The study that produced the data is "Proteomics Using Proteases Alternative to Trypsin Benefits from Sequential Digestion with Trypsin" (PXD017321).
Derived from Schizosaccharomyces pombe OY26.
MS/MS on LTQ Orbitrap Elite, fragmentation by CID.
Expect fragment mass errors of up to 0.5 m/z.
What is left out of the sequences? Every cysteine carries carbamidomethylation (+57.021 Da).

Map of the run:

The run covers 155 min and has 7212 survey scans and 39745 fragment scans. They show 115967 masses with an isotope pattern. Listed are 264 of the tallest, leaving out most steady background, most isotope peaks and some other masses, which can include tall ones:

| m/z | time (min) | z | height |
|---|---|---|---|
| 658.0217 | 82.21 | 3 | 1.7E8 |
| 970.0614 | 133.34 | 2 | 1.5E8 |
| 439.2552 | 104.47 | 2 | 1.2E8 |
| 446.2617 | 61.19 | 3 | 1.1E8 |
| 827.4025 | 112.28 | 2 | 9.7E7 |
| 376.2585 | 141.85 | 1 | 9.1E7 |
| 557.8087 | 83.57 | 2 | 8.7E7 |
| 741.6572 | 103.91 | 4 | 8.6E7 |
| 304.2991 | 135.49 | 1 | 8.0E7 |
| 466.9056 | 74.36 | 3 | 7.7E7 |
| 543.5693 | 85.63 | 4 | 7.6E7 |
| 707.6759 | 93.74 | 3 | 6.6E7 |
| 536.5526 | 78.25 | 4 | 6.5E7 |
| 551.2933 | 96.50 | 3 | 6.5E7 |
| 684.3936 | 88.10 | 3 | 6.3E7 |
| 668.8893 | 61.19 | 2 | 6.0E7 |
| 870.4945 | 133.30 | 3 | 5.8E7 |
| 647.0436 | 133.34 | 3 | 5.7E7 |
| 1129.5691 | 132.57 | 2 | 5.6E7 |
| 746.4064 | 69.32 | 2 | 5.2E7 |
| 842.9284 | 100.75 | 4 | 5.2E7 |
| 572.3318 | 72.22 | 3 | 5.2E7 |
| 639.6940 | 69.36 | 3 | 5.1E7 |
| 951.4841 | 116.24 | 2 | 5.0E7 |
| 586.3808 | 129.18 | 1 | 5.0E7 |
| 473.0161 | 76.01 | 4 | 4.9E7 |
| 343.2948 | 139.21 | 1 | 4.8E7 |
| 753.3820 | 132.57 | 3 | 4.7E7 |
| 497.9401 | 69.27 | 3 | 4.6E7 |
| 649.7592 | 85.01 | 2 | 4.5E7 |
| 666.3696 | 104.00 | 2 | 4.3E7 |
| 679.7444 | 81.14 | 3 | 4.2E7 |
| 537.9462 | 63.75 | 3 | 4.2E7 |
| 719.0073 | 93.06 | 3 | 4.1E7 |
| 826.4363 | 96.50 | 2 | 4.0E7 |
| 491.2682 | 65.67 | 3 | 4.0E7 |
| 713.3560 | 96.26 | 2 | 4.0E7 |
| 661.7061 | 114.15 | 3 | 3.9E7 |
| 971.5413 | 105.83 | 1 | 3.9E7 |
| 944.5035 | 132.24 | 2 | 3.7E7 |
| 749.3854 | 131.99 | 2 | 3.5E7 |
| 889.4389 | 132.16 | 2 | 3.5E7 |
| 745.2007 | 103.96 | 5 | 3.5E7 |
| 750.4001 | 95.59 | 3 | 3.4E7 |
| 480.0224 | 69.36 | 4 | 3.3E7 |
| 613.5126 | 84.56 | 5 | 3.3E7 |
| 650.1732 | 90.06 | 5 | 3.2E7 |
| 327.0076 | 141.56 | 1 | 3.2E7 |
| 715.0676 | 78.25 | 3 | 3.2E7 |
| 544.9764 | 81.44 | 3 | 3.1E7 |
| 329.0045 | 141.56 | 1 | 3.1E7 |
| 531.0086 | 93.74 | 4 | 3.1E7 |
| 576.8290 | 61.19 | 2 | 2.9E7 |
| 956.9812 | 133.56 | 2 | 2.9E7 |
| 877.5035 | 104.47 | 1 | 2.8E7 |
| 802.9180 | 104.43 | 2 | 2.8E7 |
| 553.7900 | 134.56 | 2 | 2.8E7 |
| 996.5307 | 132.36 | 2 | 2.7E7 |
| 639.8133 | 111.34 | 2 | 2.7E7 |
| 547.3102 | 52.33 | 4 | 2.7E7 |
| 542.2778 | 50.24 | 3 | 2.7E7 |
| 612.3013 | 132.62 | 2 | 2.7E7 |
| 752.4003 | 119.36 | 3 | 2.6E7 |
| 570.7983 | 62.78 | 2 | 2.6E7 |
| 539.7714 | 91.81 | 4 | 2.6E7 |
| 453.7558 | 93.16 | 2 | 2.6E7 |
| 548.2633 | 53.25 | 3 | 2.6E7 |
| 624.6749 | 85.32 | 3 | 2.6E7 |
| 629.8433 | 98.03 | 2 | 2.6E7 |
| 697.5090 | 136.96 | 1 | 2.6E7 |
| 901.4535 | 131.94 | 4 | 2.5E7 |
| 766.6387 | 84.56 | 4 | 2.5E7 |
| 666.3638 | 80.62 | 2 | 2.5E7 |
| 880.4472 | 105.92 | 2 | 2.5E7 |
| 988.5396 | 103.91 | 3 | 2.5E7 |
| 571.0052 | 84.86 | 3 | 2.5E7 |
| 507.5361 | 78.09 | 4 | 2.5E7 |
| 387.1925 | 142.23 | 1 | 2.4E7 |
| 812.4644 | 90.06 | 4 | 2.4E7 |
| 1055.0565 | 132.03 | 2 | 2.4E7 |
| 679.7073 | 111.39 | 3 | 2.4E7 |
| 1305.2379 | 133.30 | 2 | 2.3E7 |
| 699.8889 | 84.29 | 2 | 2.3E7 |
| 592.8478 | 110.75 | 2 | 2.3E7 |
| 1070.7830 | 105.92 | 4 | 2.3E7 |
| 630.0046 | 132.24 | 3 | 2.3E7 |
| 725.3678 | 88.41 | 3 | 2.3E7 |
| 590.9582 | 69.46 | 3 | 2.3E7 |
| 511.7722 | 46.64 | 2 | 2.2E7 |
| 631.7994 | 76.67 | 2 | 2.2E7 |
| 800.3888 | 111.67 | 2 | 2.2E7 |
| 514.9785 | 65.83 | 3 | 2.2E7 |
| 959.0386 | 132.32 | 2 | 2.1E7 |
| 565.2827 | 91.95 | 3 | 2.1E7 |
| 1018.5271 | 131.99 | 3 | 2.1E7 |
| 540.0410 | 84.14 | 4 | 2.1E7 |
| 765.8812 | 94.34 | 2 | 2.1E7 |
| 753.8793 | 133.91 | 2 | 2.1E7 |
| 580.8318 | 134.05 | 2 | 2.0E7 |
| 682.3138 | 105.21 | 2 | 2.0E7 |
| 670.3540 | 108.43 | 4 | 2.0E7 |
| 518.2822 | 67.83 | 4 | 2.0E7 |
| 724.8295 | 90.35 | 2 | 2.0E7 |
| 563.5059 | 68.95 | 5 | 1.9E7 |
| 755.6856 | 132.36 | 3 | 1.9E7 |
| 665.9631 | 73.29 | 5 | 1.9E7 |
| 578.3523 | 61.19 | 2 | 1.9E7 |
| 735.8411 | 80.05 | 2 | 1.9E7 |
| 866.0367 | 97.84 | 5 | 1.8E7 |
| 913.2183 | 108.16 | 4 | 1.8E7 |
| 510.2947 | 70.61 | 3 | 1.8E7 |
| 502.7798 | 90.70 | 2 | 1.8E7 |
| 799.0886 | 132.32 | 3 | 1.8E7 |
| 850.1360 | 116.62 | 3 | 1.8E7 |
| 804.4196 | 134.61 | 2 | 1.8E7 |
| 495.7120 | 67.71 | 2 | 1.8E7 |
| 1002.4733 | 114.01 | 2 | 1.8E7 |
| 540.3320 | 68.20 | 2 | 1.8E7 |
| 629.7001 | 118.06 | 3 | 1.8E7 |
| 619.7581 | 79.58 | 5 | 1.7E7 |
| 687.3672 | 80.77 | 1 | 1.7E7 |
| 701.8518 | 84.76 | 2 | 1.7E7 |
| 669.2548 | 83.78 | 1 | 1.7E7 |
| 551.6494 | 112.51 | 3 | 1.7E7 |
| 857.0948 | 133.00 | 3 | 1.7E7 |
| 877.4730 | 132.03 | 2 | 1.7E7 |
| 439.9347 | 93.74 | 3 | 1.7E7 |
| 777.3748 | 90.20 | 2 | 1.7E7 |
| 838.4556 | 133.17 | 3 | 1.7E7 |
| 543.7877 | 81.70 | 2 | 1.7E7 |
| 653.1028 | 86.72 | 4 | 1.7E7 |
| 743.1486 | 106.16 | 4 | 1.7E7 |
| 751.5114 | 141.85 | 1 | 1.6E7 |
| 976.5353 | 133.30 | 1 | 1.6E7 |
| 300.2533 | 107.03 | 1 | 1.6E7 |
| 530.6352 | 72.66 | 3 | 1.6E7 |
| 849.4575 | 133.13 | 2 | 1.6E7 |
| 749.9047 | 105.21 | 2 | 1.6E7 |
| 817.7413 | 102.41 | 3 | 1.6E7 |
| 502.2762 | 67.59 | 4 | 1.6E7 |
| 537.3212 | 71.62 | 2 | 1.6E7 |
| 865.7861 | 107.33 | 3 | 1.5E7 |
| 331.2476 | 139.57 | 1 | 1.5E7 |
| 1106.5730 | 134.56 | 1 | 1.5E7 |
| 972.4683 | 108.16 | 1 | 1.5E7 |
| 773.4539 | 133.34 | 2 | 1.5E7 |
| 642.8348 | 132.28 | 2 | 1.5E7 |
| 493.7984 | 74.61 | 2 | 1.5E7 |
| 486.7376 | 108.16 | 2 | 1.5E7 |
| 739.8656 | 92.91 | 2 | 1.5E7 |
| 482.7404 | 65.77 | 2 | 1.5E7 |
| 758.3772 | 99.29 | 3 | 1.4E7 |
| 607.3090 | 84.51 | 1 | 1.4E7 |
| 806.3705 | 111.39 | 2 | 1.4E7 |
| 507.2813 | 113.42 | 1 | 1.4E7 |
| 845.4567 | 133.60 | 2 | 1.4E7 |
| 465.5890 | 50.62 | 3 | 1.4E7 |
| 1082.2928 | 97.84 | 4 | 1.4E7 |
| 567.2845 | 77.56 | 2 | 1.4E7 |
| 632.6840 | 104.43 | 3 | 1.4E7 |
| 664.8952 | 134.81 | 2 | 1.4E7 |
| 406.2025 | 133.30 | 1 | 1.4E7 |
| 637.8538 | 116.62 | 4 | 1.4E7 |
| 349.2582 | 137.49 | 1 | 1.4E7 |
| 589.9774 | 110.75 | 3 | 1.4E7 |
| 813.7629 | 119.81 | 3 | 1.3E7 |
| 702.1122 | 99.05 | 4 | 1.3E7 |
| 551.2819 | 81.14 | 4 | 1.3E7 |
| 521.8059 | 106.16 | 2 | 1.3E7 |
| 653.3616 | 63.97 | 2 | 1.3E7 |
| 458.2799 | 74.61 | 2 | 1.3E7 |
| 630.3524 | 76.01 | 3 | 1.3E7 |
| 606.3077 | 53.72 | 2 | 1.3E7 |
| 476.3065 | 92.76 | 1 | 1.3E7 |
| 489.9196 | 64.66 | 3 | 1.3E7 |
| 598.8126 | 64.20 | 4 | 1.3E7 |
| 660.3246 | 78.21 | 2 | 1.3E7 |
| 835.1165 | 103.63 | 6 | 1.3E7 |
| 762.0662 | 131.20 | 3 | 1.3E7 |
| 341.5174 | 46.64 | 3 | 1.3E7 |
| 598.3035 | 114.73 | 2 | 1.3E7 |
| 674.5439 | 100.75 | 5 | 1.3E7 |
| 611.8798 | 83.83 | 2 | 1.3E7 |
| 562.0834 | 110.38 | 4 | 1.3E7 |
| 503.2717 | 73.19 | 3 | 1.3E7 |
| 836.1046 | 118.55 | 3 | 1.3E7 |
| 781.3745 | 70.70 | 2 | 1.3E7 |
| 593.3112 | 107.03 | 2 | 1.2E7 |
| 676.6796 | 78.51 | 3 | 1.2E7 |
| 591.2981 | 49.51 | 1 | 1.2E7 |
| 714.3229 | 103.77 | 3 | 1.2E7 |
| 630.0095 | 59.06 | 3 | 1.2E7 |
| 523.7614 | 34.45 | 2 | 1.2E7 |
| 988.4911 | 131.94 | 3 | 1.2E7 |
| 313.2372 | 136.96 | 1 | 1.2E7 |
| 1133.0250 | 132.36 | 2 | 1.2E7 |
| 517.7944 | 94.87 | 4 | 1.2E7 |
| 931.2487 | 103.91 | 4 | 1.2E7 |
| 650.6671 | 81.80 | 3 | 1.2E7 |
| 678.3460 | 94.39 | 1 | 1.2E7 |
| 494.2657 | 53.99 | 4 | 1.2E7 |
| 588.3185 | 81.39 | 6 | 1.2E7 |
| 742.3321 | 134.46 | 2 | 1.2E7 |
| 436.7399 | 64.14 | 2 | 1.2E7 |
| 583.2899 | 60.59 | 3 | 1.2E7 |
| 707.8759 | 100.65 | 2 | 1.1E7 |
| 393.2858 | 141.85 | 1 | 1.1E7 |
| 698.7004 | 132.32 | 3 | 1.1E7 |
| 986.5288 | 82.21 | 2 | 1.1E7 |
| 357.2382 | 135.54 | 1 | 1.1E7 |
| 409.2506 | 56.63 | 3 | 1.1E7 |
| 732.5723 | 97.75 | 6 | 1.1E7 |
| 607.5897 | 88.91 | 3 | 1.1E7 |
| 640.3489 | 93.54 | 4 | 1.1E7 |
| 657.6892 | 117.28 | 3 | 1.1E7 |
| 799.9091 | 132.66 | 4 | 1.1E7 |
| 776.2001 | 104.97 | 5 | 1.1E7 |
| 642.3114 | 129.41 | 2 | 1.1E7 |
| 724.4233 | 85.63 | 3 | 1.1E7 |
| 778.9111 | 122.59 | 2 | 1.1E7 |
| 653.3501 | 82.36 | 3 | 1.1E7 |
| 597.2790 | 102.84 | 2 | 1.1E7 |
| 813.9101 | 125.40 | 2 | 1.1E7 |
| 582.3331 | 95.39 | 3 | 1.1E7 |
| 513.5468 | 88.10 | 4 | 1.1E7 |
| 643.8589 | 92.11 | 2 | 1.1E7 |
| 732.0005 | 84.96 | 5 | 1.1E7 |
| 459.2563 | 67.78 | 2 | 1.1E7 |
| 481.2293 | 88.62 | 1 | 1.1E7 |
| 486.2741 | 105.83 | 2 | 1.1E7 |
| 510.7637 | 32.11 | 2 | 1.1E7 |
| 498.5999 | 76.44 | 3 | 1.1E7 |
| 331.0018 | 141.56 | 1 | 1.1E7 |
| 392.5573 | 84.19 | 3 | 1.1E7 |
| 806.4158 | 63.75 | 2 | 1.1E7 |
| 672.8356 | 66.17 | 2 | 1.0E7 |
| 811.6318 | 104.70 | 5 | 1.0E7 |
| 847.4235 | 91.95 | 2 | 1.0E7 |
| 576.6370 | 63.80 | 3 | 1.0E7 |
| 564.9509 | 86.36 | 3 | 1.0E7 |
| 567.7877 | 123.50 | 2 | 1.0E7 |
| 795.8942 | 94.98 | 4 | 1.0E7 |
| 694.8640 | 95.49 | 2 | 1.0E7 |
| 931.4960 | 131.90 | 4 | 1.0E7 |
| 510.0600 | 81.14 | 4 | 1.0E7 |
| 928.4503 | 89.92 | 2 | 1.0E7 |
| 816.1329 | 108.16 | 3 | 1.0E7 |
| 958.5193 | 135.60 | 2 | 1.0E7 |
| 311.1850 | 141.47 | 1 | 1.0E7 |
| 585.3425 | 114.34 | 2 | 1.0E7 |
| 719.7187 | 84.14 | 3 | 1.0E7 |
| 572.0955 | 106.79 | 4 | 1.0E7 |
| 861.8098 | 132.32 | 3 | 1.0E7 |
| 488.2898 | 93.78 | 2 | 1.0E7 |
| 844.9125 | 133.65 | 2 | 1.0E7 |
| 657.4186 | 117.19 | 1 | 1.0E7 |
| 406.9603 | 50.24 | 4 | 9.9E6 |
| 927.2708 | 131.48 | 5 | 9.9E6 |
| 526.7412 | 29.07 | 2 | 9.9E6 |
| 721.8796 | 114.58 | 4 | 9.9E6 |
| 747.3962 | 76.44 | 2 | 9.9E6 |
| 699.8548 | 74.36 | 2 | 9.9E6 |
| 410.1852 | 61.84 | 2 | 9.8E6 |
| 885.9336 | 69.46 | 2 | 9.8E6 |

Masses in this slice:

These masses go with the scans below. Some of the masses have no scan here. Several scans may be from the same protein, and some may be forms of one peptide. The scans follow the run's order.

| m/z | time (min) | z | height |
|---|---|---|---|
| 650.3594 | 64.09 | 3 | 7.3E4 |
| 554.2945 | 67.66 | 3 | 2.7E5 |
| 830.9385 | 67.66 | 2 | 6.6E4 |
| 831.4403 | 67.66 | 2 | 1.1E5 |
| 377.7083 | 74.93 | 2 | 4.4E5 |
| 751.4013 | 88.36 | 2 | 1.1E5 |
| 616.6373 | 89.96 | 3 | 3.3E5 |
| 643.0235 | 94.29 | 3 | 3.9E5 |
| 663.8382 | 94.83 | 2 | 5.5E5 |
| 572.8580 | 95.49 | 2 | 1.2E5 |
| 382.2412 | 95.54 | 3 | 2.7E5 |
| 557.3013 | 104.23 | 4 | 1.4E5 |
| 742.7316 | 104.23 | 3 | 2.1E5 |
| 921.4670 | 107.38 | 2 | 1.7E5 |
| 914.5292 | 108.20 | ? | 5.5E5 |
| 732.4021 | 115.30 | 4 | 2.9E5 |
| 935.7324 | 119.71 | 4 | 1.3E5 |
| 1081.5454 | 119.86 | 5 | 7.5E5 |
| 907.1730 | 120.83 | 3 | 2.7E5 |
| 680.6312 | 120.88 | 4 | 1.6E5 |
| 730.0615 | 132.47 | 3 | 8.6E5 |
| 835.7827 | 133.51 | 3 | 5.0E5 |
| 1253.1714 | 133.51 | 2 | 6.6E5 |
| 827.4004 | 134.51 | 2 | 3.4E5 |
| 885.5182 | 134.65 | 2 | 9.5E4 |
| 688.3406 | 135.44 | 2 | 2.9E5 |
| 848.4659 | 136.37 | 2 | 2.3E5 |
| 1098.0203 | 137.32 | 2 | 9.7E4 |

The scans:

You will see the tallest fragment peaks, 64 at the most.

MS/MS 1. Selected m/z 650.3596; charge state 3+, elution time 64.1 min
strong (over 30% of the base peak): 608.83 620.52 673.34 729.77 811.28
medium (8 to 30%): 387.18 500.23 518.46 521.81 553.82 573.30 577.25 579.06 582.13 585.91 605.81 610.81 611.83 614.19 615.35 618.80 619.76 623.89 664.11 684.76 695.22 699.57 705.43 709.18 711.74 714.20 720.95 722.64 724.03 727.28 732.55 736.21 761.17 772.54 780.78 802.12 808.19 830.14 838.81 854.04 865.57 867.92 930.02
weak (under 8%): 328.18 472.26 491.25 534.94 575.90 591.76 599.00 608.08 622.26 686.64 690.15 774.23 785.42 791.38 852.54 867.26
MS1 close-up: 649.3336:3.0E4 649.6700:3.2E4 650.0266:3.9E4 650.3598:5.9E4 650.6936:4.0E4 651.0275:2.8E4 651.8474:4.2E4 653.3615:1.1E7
Sequence: DVRHPPKPTKSTLMTIAG (fair, 75%)
From: Uncharacterized oxidoreductase C26H5.09c (SPAC26H5.09c, O13991), if the peptide is right
Matched peaks: 605.81 -> y6 or b5 | 673.34 -> y13^2 or b12^2 | 684.76 -> b6-H2O | 729.77 -> b13^2

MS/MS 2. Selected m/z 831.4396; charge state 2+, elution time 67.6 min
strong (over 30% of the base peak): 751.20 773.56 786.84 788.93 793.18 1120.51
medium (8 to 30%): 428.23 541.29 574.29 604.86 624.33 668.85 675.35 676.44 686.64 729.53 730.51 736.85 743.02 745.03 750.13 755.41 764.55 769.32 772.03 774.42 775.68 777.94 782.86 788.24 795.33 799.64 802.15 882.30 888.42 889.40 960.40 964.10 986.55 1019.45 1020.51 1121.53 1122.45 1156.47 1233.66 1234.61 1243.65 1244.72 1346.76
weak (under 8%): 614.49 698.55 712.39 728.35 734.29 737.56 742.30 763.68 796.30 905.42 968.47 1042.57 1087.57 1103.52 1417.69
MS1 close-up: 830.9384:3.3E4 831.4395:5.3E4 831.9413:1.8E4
Sequence: DKALLTMNVTRQEAA at M+1 (firm, 99%)
From: mRNA export factor elf1 (elf1, O14134)
Matched peaks: 428.23 -> b4 | 541.29 -> b5 | 574.29 -> y5 | 614.49 -> a6 | 624.33 -> b6-H2O | 675.35 -> y6 | 676.44 -> y6 13C | 751.20 -> b13^2 | 755.41 -> b7-H2O | 773.56 -> y14^2 or b7 | 774.42 -> y7 | 786.84 -> b14^2 | 888.42 -> y8 | 889.40 -> y8 13C | 968.47 -> b9-H2O | 986.55 -> b9 | 1019.45 -> y9 | 1020.51 -> y9 13C | 1087.57 -> b10 | 1103.52 -> y10-NH3 | 1120.51 -> y10 | 1121.53 -> y10 13C | 1233.66 -> y11 | 1234.61 -> y11 13C | 1243.65 -> b11 | 1244.72 -> b11 13C | 1346.76 -> y12 | 1417.69 -> y13

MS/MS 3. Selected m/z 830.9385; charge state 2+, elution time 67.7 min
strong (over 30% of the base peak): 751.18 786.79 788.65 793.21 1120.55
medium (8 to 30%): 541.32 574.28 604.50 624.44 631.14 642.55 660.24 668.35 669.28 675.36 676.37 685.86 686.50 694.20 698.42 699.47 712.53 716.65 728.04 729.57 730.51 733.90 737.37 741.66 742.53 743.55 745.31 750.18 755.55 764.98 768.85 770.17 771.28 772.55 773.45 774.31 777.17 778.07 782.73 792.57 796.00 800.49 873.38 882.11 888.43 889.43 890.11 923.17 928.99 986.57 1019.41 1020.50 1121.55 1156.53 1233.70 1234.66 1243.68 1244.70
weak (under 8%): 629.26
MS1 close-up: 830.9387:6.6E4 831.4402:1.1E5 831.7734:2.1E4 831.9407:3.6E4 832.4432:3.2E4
Sequence: DKALLTMNVTRQEAA (firm, 99%)
From: mRNA export factor elf1 (elf1, O14134)
Matched peaks: 541.32 -> b5 | 574.28 -> y5 | 624.44 -> b6-H2O | 675.36 -> y6 | 676.37 -> y6 13C | 751.18 -> b13^2 | 773.45 -> b7 | 786.79 -> b14^2 | 888.43 -> y8 | 889.43 -> y8 13C | 986.57 -> b9 | 1019.41 -> y9 | 1020.50 -> y9 13C | 1120.55 -> y10 | 1121.55 -> y10 13C | 1233.70 -> y11 | 1234.66 -> y11 13C | 1243.68 -> b11 | 1244.70 -> b11 13C

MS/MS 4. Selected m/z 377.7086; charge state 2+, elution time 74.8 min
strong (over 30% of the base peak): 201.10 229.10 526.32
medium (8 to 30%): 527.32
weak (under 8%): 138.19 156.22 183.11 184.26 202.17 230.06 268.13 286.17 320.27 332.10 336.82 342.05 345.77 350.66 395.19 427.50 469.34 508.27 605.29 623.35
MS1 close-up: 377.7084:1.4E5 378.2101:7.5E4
Sequence: DLGSHLI (firm, 99%)
From: Uncharacterized oxidoreductase C26H5.09c (SPAC26H5.09c, O13991) (or a close relative)
Matched peaks: 201.10 -> a2 | 229.10 -> b2 | 320.27 -> y6^2 | 469.34 -> y4 | 508.27 -> y5-H2O | 526.32 -> y5 | 527.32 -> y5 13C | 605.29 -> b6-H2O | 623.35 -> b6

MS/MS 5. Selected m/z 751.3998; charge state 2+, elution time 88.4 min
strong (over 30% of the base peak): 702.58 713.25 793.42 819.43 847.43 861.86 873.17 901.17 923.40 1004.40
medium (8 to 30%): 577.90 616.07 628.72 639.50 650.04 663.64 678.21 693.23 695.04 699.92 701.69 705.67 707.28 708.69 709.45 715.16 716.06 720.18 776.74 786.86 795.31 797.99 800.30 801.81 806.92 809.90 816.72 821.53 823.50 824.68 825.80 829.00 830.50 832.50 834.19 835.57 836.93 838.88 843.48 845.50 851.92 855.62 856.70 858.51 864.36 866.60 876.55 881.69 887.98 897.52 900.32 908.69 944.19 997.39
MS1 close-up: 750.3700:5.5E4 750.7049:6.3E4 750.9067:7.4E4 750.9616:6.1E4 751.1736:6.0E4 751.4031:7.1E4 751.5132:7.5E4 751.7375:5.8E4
Sequence: no reliable match

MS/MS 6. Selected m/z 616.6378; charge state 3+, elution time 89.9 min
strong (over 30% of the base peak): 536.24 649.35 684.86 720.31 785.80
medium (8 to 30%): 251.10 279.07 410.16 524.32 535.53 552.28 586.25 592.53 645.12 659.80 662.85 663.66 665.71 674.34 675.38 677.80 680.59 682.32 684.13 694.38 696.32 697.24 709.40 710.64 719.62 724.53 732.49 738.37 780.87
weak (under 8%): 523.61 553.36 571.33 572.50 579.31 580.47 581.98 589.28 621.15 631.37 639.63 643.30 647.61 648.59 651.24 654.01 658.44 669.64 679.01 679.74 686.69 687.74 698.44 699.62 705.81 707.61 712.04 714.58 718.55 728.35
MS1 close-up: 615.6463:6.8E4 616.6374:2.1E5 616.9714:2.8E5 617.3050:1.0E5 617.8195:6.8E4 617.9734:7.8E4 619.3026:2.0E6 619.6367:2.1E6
Sequence: DYMAALIPCIKERMH (good, 95%)
From: mRNA export factor elf1 (elf1, O14134)
Matched peaks: 251.10 -> a2 | 279.07 -> b2 | 410.16 -> b3 | 536.24 -> y8^2 | 552.28 -> b5 | 592.53 -> y9^2 | 682.32 -> y5-H2O | 684.86 -> y11^2 | 694.38 -> b12-H2O^2 | 720.31 -> y12^2 | 785.80 -> y13^2

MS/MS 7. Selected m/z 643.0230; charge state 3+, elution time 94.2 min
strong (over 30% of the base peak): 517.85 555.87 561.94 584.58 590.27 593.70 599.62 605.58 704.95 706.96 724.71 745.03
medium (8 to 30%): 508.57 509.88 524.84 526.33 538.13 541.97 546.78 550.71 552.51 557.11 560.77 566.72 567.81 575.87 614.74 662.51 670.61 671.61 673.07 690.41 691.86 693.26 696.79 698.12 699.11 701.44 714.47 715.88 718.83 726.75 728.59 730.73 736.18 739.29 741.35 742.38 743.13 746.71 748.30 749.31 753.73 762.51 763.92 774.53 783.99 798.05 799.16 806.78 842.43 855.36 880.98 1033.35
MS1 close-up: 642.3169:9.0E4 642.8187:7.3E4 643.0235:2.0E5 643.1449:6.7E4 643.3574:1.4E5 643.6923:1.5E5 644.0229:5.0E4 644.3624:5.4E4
Sequence: DRGEVVRQAAKMAAQALL (fair, 70%)
From: mRNA export factor elf1 (elf1, O14134), if the peptide is right
Matched peaks: 541.97 -> b10^2 | 561.94 -> b16^3 | 599.62 -> b17^3 | 671.61 -> b12^2 | 706.96 -> b13^2

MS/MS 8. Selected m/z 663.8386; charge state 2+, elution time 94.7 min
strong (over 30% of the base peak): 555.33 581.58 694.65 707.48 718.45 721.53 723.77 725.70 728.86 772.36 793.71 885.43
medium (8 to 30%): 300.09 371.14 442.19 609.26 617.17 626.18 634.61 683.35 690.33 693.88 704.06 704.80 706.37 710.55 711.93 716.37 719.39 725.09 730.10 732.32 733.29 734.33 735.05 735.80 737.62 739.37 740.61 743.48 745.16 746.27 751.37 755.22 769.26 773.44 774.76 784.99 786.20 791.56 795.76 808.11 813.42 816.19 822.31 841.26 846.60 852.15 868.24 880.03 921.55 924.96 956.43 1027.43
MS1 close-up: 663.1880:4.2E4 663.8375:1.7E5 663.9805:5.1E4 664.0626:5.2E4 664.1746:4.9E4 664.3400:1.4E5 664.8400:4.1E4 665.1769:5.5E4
Sequence: DALAALYKSNNF (firm, 99%)
From: mRNA export factor elf1 (elf1, O14134)
Matched peaks: 300.09 -> b3 | 371.14 -> b4 | 442.19 -> b5 | 555.33 -> b6 | 581.58 -> b11^2 | 609.26 -> y5 | 718.45 -> b7 | 719.39 -> b7 13C | 772.36 -> y6 | 773.44 -> y6 13C | 885.43 -> y7 | 956.43 -> y8 | 1027.43 -> y9

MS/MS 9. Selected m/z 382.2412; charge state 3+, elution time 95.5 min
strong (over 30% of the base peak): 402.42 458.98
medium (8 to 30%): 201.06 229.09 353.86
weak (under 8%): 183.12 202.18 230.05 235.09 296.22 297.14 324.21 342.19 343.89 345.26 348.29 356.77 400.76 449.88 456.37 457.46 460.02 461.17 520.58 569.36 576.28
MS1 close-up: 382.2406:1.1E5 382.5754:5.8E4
Sequence: DIIPHIPKLV (firm, 99%)
From: mRNA export factor elf1 (elf1, O14134)
Matched peaks: 201.06 -> a2 | 229.09 -> b2 | 353.86 -> y6^2 | 402.42 -> y7^2 | 456.37 -> y4 | 457.46 -> y4 13C | 458.98 -> y8^2

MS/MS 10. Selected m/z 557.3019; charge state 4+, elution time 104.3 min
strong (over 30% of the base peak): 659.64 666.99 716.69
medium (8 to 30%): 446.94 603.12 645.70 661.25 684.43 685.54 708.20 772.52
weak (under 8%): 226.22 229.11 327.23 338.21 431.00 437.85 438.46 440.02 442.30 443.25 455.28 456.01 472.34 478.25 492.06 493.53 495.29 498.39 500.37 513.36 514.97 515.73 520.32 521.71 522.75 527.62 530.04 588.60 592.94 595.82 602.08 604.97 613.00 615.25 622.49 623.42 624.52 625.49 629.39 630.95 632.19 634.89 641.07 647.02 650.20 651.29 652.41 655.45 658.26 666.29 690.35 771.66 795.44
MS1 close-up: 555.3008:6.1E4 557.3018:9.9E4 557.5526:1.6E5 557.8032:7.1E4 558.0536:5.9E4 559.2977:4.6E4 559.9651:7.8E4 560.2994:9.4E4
Sequence: DCFRIVLHYLPQEGRLPL (firm, 99%)
From: Uncharacterized oxidoreductase C26H5.09c (SPAC26H5.09c, O13991)
Matched peaks: 229.11 -> y2 | 498.39 -> y4 | 603.12 -> b9^2 | 659.64 -> b10^2 | 666.99 -> b16^3 | 684.43 -> y6 | 685.54 -> y6 13C | 708.20 -> b11^2

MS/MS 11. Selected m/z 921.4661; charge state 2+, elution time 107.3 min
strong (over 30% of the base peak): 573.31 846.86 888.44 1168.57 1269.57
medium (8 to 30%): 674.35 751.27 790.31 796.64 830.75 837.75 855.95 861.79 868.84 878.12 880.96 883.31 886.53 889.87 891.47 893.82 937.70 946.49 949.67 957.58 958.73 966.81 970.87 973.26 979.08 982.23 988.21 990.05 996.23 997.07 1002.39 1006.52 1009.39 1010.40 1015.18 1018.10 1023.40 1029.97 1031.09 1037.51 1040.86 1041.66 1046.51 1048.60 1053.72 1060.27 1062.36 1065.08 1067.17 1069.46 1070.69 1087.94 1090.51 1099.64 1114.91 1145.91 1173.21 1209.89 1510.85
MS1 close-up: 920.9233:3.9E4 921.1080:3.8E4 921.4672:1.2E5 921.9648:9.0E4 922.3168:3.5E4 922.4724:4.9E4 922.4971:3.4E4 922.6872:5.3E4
Sequence: DIIQYYSERTPGSSLI (firm, 99%)
From: Putative alpha,alpha-trehalose-phosphate synthase [UDP-forming] 100 kDa subunit (SPAC22F8.05, Q9UUI7)
Matched peaks: 573.31 -> y6 | 674.35 -> y7 | 883.31 -> b7 | 1046.51 -> y10 | 1168.57 -> b9 | 1269.57 -> b10 | 1510.85 -> b13

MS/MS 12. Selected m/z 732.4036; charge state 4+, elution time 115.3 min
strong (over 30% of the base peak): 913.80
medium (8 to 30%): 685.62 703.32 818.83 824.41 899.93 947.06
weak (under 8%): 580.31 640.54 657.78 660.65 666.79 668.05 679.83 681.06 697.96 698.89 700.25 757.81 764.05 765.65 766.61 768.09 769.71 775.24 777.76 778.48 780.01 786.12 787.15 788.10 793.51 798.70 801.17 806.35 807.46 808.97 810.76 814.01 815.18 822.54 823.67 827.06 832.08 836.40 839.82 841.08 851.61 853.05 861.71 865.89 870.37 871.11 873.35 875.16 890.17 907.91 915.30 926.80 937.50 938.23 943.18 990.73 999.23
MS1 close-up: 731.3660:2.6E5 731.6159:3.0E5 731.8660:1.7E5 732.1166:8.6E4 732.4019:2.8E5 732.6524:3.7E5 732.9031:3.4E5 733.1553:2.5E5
Sequence: DDSSIKWPSKVAALQLLGSLASSSPKAVA (fair, 75%)
From: mRNA export factor elf1 (elf1, O14134), if the peptide is right
Matched peaks: 899.93 -> y27^3 | 913.80 -> b27^3

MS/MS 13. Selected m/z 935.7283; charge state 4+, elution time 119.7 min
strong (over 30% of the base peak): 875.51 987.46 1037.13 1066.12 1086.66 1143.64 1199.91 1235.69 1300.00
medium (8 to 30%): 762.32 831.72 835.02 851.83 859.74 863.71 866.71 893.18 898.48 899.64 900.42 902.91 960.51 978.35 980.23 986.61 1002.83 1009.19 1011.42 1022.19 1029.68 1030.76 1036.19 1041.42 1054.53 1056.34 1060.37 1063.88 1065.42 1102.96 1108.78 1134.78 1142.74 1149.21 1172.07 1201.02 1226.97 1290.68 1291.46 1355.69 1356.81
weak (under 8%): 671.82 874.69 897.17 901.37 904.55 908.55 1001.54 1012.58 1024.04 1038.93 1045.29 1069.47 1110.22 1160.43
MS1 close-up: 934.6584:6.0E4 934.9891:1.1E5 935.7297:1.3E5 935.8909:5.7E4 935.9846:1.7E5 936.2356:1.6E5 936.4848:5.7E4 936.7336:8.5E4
Sequence: [Acetyl]-MDEKGLSNILQALNVVHSPESSRETRFSAQQLL (speculative, 25%)
From: Uncharacterized protein C328.01c (SPAC328.01c, O14116), if the peptide is right
Matched peaks: 671.82 -> b12^2 | 835.02 -> b15^2 | 900.42 -> b8-NH3 | 901.37 -> b8-NH3 13C | 987.46 -> y17^2 | 1045.29 -> b19^2 | 1199.91 -> y21^2 | 1355.69 -> y24^2

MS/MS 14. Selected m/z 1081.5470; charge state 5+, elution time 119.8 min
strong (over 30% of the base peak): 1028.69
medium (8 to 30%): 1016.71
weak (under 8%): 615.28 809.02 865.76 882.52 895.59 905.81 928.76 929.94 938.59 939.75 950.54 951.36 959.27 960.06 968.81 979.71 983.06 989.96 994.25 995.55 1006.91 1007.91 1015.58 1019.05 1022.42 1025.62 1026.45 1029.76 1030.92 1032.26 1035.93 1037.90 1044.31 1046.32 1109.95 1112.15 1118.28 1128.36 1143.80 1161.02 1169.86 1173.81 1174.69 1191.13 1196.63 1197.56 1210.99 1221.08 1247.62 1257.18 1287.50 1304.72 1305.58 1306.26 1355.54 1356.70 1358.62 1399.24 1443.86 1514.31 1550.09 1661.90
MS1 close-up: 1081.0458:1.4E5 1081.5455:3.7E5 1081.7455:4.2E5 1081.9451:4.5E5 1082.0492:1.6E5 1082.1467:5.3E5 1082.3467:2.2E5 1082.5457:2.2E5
Sequence: unassigned

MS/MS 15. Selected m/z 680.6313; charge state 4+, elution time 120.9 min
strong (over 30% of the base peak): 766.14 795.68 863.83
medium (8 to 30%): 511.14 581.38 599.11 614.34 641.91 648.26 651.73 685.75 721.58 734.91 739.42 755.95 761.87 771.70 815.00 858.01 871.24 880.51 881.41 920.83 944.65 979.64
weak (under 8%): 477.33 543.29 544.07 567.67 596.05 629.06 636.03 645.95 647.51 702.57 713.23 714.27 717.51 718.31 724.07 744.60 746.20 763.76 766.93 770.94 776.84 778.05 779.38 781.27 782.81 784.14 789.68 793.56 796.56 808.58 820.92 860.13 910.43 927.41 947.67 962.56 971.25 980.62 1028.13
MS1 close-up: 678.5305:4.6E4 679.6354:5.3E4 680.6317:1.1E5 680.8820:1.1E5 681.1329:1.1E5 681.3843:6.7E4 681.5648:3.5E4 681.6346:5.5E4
Sequence: DVGKKIAQLFSNDNPLVTLKTTGFL (firm, 99%)
From: mRNA export factor elf1 (elf1, O14134)
Matched peaks: 511.14 -> b14^3 or b5-NH3 | 614.34 -> b17^3 | 651.73 -> b12^2 | 761.87 -> b21^3 | 766.14 -> b14^2 | 779.38 -> y7 | 795.68 -> b22^3 | 863.83 -> b24^3 | 871.24 -> b16^2 | 880.51 -> y8 | 920.83 -> b17^2 | 979.64 -> y9 | 980.62 -> y9 13C

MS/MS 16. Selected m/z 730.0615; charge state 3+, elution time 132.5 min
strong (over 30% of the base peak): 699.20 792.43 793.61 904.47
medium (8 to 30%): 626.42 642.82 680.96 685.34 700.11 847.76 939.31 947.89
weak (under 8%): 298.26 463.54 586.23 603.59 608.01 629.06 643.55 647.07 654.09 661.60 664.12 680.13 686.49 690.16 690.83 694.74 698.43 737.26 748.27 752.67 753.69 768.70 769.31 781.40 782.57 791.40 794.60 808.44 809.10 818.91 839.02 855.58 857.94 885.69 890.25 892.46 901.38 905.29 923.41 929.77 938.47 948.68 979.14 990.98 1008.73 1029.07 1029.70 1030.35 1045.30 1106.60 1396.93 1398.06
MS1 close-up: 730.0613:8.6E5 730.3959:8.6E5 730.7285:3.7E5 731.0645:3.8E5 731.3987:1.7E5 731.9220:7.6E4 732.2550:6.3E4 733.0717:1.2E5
Sequence: DCLPAGAVETRLIPSLISYL (good, 90%)
From: mRNA export factor elf1 (elf1, O14134)
Matched peaks: 685.34 -> b7 | 686.49 -> b7 13C | 699.20 -> b13^2 | 752.67 -> y13^2 | 792.43 -> y7 | 793.61 -> y7 13C | 847.76 -> b16^2 | 904.47 -> b17^2 | 939.31 -> b18-NH3^2 | 947.89 -> b18^2

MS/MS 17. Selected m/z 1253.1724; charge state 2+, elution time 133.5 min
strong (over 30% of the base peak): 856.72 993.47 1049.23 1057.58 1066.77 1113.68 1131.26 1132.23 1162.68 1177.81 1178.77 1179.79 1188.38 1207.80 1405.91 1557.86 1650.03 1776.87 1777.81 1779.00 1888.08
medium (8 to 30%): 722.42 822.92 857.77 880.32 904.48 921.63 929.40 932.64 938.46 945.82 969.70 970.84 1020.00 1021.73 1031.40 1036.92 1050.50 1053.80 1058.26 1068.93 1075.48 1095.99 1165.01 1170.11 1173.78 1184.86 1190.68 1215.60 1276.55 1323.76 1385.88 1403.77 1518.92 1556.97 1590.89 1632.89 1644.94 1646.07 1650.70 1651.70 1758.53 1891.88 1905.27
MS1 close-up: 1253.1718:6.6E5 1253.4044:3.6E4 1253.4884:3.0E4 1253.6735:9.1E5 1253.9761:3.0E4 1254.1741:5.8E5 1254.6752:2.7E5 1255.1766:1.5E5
Sequence: TSSVLIQGYEEDDVLKLLQELL (firm, 99%)
From: mRNA export factor elf1 (elf1, O14134)
Matched peaks: 856.72 -> y7 | 921.63 -> a9 | 932.64 -> b9-NH3 | 969.70 -> y8 | 1068.93 -> y9 | 1131.26 -> b20^2 | 1190.68 -> b11-NH3 | 1207.80 -> b11 | 1518.92 -> b14-H2O | 1556.97 -> y13 | 1632.89 -> b15-NH3 | 1650.03 -> b15 | 1776.87 -> y15 | 1777.81 -> b16 | 1779.00 -> b16 13C | 1905.27 -> y16

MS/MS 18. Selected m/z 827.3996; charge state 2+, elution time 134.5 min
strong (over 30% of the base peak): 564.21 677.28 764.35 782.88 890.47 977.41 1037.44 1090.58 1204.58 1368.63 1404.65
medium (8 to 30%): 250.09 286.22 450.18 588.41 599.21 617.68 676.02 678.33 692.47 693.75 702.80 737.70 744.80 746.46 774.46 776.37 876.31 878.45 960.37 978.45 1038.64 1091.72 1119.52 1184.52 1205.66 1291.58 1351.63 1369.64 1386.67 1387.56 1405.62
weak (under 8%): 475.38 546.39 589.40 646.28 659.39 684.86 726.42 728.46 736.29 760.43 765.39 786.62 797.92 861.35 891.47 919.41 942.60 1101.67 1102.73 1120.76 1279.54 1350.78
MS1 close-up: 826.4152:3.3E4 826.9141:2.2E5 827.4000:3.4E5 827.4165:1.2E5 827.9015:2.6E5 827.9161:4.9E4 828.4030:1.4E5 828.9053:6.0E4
Sequence: DGIPSFFNVLNSLCA (firm, 99%)
From: Putative alpha,alpha-trehalose-phosphate synthase [UDP-forming] 100 kDa subunit (SPAC22F8.05, Q9UUI7)
Matched peaks: 250.09 -> y2 | 286.22 -> b3 | 450.18 -> y4 | 564.21 -> y5 | 599.21 -> b6-H2O | 659.39 -> y6-H2O | 677.28 -> y6 | 678.33 -> y6 13C | 736.29 -> a7 | 764.35 -> b7 | 765.39 -> b7 13C | 776.37 -> y7 | 861.35 -> b8-NH3 | 878.45 -> b8 | 890.47 -> y8 | 891.47 -> y8 13C | 960.37 -> b9-NH3 | 977.41 -> b9 | 978.45 -> b9 13C | 1037.44 -> y9 | 1038.64 -> y9 13C | 1090.58 -> b10 | 1091.72 -> b10 13C | 1184.52 -> y10 | 1204.58 -> b11 | 1205.66 -> b11 13C | 1291.58 -> b12 | 1351.63 -> y12-NH3 | 1368.63 -> y12 | 1369.64 -> y12 13C | 1386.67 -> b13-H2O | 1387.56 -> b13-H2O 13C | 1404.65 -> b13 | 1405.62 -> b13 13C

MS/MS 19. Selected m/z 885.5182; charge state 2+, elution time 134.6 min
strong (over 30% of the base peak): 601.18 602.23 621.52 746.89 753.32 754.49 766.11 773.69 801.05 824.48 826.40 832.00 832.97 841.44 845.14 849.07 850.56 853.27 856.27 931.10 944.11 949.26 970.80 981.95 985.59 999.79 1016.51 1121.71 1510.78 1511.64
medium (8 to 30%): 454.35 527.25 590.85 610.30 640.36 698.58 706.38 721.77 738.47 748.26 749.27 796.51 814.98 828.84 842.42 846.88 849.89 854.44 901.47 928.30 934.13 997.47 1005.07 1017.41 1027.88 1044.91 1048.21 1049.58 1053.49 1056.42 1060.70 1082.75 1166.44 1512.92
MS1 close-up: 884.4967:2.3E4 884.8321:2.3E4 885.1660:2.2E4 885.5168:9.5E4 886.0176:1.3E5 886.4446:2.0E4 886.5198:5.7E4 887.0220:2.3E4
Sequence: unknown

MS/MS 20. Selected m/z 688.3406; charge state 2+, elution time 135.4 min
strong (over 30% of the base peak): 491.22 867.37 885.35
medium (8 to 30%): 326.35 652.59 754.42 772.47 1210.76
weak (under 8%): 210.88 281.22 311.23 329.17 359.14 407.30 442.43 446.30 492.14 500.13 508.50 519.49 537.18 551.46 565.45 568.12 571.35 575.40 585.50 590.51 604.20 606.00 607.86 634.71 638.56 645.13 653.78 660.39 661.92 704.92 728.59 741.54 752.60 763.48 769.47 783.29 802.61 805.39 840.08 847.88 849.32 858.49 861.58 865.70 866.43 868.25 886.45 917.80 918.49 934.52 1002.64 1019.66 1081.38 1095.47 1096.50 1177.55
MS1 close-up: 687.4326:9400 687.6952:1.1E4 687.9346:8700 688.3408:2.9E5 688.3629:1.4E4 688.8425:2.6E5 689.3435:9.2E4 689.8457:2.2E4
Sequence: [Acetyl]-SAQIENSIPLDF (firm, 99%)
From: Ribosome biogenesis regulatory protein homolog (SPBC29A3.16, O59678)
Matched peaks: 281.22 -> y2 | 311.23 -> b3-H2O | 329.17 -> b3 | 491.22 -> y4 | 492.14 -> y4 13C | 571.35 -> b5 | 604.20 -> y5 | 754.42 -> b7-H2O | 772.47 -> b7 | 805.39 -> y7 | 867.37 -> b8-H2O | 885.35 -> b8 | 886.45 -> b8 13C | 934.52 -> y8 | 1095.47 -> b10 | 1096.50 -> b10 13C | 1210.76 -> b11

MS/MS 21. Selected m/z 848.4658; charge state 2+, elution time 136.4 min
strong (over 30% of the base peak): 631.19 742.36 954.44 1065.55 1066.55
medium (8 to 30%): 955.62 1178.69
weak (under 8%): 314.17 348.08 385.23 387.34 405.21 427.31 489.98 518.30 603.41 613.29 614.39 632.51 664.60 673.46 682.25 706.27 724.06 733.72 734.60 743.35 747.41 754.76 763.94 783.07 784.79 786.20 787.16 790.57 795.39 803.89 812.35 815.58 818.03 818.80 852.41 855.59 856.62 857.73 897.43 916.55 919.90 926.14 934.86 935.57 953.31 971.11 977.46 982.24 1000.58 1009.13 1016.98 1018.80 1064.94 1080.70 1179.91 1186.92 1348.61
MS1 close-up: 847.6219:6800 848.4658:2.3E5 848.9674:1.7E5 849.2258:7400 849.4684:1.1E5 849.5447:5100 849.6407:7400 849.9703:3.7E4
Sequence: DECLLPLLPALLSEL (good, 90%)
From: Uncharacterized protein C328.01c (SPAC328.01c, O14116)
Matched peaks: 348.08 -> y3 | 405.21 -> b3 | 613.29 -> b5-H2O | 631.19 -> b5 | 742.36 -> y7 | 743.35 -> y7 13C | 855.59 -> y8 | 856.62 -> y8 13C | 954.44 -> b8 | 955.62 -> b8 13C | 1065.55 -> y10 | 1066.55 -> y10 13C | 1178.69 -> y11 | 1348.61 -> b12

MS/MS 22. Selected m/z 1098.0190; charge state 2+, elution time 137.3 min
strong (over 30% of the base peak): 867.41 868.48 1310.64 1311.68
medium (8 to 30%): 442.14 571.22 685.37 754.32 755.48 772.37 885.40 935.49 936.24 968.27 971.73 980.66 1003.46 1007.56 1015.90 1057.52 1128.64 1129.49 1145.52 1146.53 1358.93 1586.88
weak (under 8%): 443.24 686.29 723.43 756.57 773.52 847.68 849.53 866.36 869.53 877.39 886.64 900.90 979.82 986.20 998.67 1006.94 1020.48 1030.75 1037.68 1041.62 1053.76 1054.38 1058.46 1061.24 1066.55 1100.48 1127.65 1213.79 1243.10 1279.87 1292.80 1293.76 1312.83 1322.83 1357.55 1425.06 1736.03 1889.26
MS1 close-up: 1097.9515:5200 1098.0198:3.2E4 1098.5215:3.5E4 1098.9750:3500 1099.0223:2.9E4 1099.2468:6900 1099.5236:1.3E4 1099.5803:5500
Compared with scan 20, this peptide measures about 819.36 Da heavier. The peaks in common include scan 20's b5, b7 and b8. Shifted by that mass: that scan's y2 to 1100.48 (y10 here), y4 to 1310.64 (y12 here).
Sequence: [Acetyl]-SAQIENSIPLDFDLGNMAAF (good, 90%)
From: Ribosome biogenesis regulatory protein homolog (SPBC29A3.16, O59678)
Matched peaks: 442.14 -> b4 | 443.24 -> b4 13C | 571.22 -> b5 | 685.37 -> b6 | 686.29 -> b6 13C | 723.43 -> y7 | 754.32 -> b7-H2O | 772.37 -> b7 | 773.52 -> b7 13C | 867.41 -> b8-H2O | 868.48 -> b8-H2O 13C | 885.40 -> b8 | 1100.48 -> y10 | 1310.64 -> y12 | 1357.55 -> b12

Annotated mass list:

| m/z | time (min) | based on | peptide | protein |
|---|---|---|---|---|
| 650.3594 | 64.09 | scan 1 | DVRHPPKPTKSTLMTIAG (uncertain) | SPAC26H5.09c, if the peptide is right |
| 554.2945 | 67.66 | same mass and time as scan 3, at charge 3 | DKALLTMNVTRQEAA | elf1 |
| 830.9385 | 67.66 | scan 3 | DKALLTMNVTRQEAA | elf1 |
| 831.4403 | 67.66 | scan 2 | DKALLTMNVTRQEAA at M+1 | elf1 |
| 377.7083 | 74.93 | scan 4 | DLGSHLI | SPAC26H5.09c (or a close relative) |
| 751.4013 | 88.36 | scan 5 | unknown | - |
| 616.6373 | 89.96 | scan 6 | DYMAALIPCIKERMH | elf1 |
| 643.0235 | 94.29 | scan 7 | DRGEVVRQAAKMAAQALL (uncertain) | elf1, if the peptide is right |
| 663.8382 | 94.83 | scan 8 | DALAALYKSNNF | elf1 |
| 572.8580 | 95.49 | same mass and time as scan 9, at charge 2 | DIIPHIPKLV | elf1 |
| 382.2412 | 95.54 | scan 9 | DIIPHIPKLV | elf1 |
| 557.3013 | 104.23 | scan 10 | DCFRIVLHYLPQEGRLPL | SPAC26H5.09c |
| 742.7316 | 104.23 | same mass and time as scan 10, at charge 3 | DCFRIVLHYLPQEGRLPL | SPAC26H5.09c |
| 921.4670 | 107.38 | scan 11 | DIIQYYSERTPGSSLI | SPAC22F8.05 |
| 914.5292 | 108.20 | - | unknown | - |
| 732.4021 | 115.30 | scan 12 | DDSSIKWPSKVAALQLLGSLASSSPKAVA (uncertain) | elf1, if the peptide is right |
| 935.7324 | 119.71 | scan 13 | [Acetyl]-MDEKGLSNILQALNVVHSPESSRETRFSAQQLL (only a guess) | SPAC328.01c, if the peptide is right |
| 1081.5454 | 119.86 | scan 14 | unknown | - |
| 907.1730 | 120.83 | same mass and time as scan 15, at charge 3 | DVGKKIAQLFSNDNPLVTLKTTGFL | elf1 |
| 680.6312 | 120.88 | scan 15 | DVGKKIAQLFSNDNPLVTLKTTGFL | elf1 |
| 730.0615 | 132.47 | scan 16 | DCLPAGAVETRLIPSLISYL | elf1 |
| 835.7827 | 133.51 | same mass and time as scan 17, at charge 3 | TSSVLIQGYEEDDVLKLLQELL | elf1 |
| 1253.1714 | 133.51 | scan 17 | TSSVLIQGYEEDDVLKLLQELL | elf1 |
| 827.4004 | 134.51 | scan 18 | DGIPSFFNVLNSLCA | SPAC22F8.05 |
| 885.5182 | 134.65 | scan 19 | unknown | - |
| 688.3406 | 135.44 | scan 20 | [Acetyl]-SAQIENSIPLDF | SPBC29A3.16 |
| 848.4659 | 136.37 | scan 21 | DECLLPLLPALLSEL | SPAC328.01c |
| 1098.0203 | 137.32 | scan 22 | [Acetyl]-SAQIENSIPLDFDLGNMAAF | SPBC29A3.16 |

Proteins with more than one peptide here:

- Scans 2, 3, 6, 8, 9, 15, 16 and 17: 7 peptides of mRNA export factor elf1 (elf1, O14134). These scans cover residues 2-23, 33-57, 126-145, 175-189, 214-223, 377-388 and 529-543 of its 1057 residues. Scans 7 and 12 may belong here too.
- Scans 4 and 10: 2 peptides of Uncharacterized oxidoreductase C26H5.09c (SPAC26H5.09c, O13991). These scans cover residues 180-186 and 216-233 of its 369 residues. 1 of the peptides could also come from a close relative. Scan 1 may belong here too.
- Scans 11 and 18: 2 peptides of Putative alpha,alpha-trehalose-phosphate synthase [UDP-forming] 100 kDa subunit (SPAC22F8.05, Q9UUI7). These scans cover residues 746-761 and 877-891 of its 891 residues.
- Scans 20 and 22: 2 peptides of Ribosome biogenesis regulatory protein homolog (SPBC29A3.16, O59678). These scans cover residues 2-21 of its 166 residues.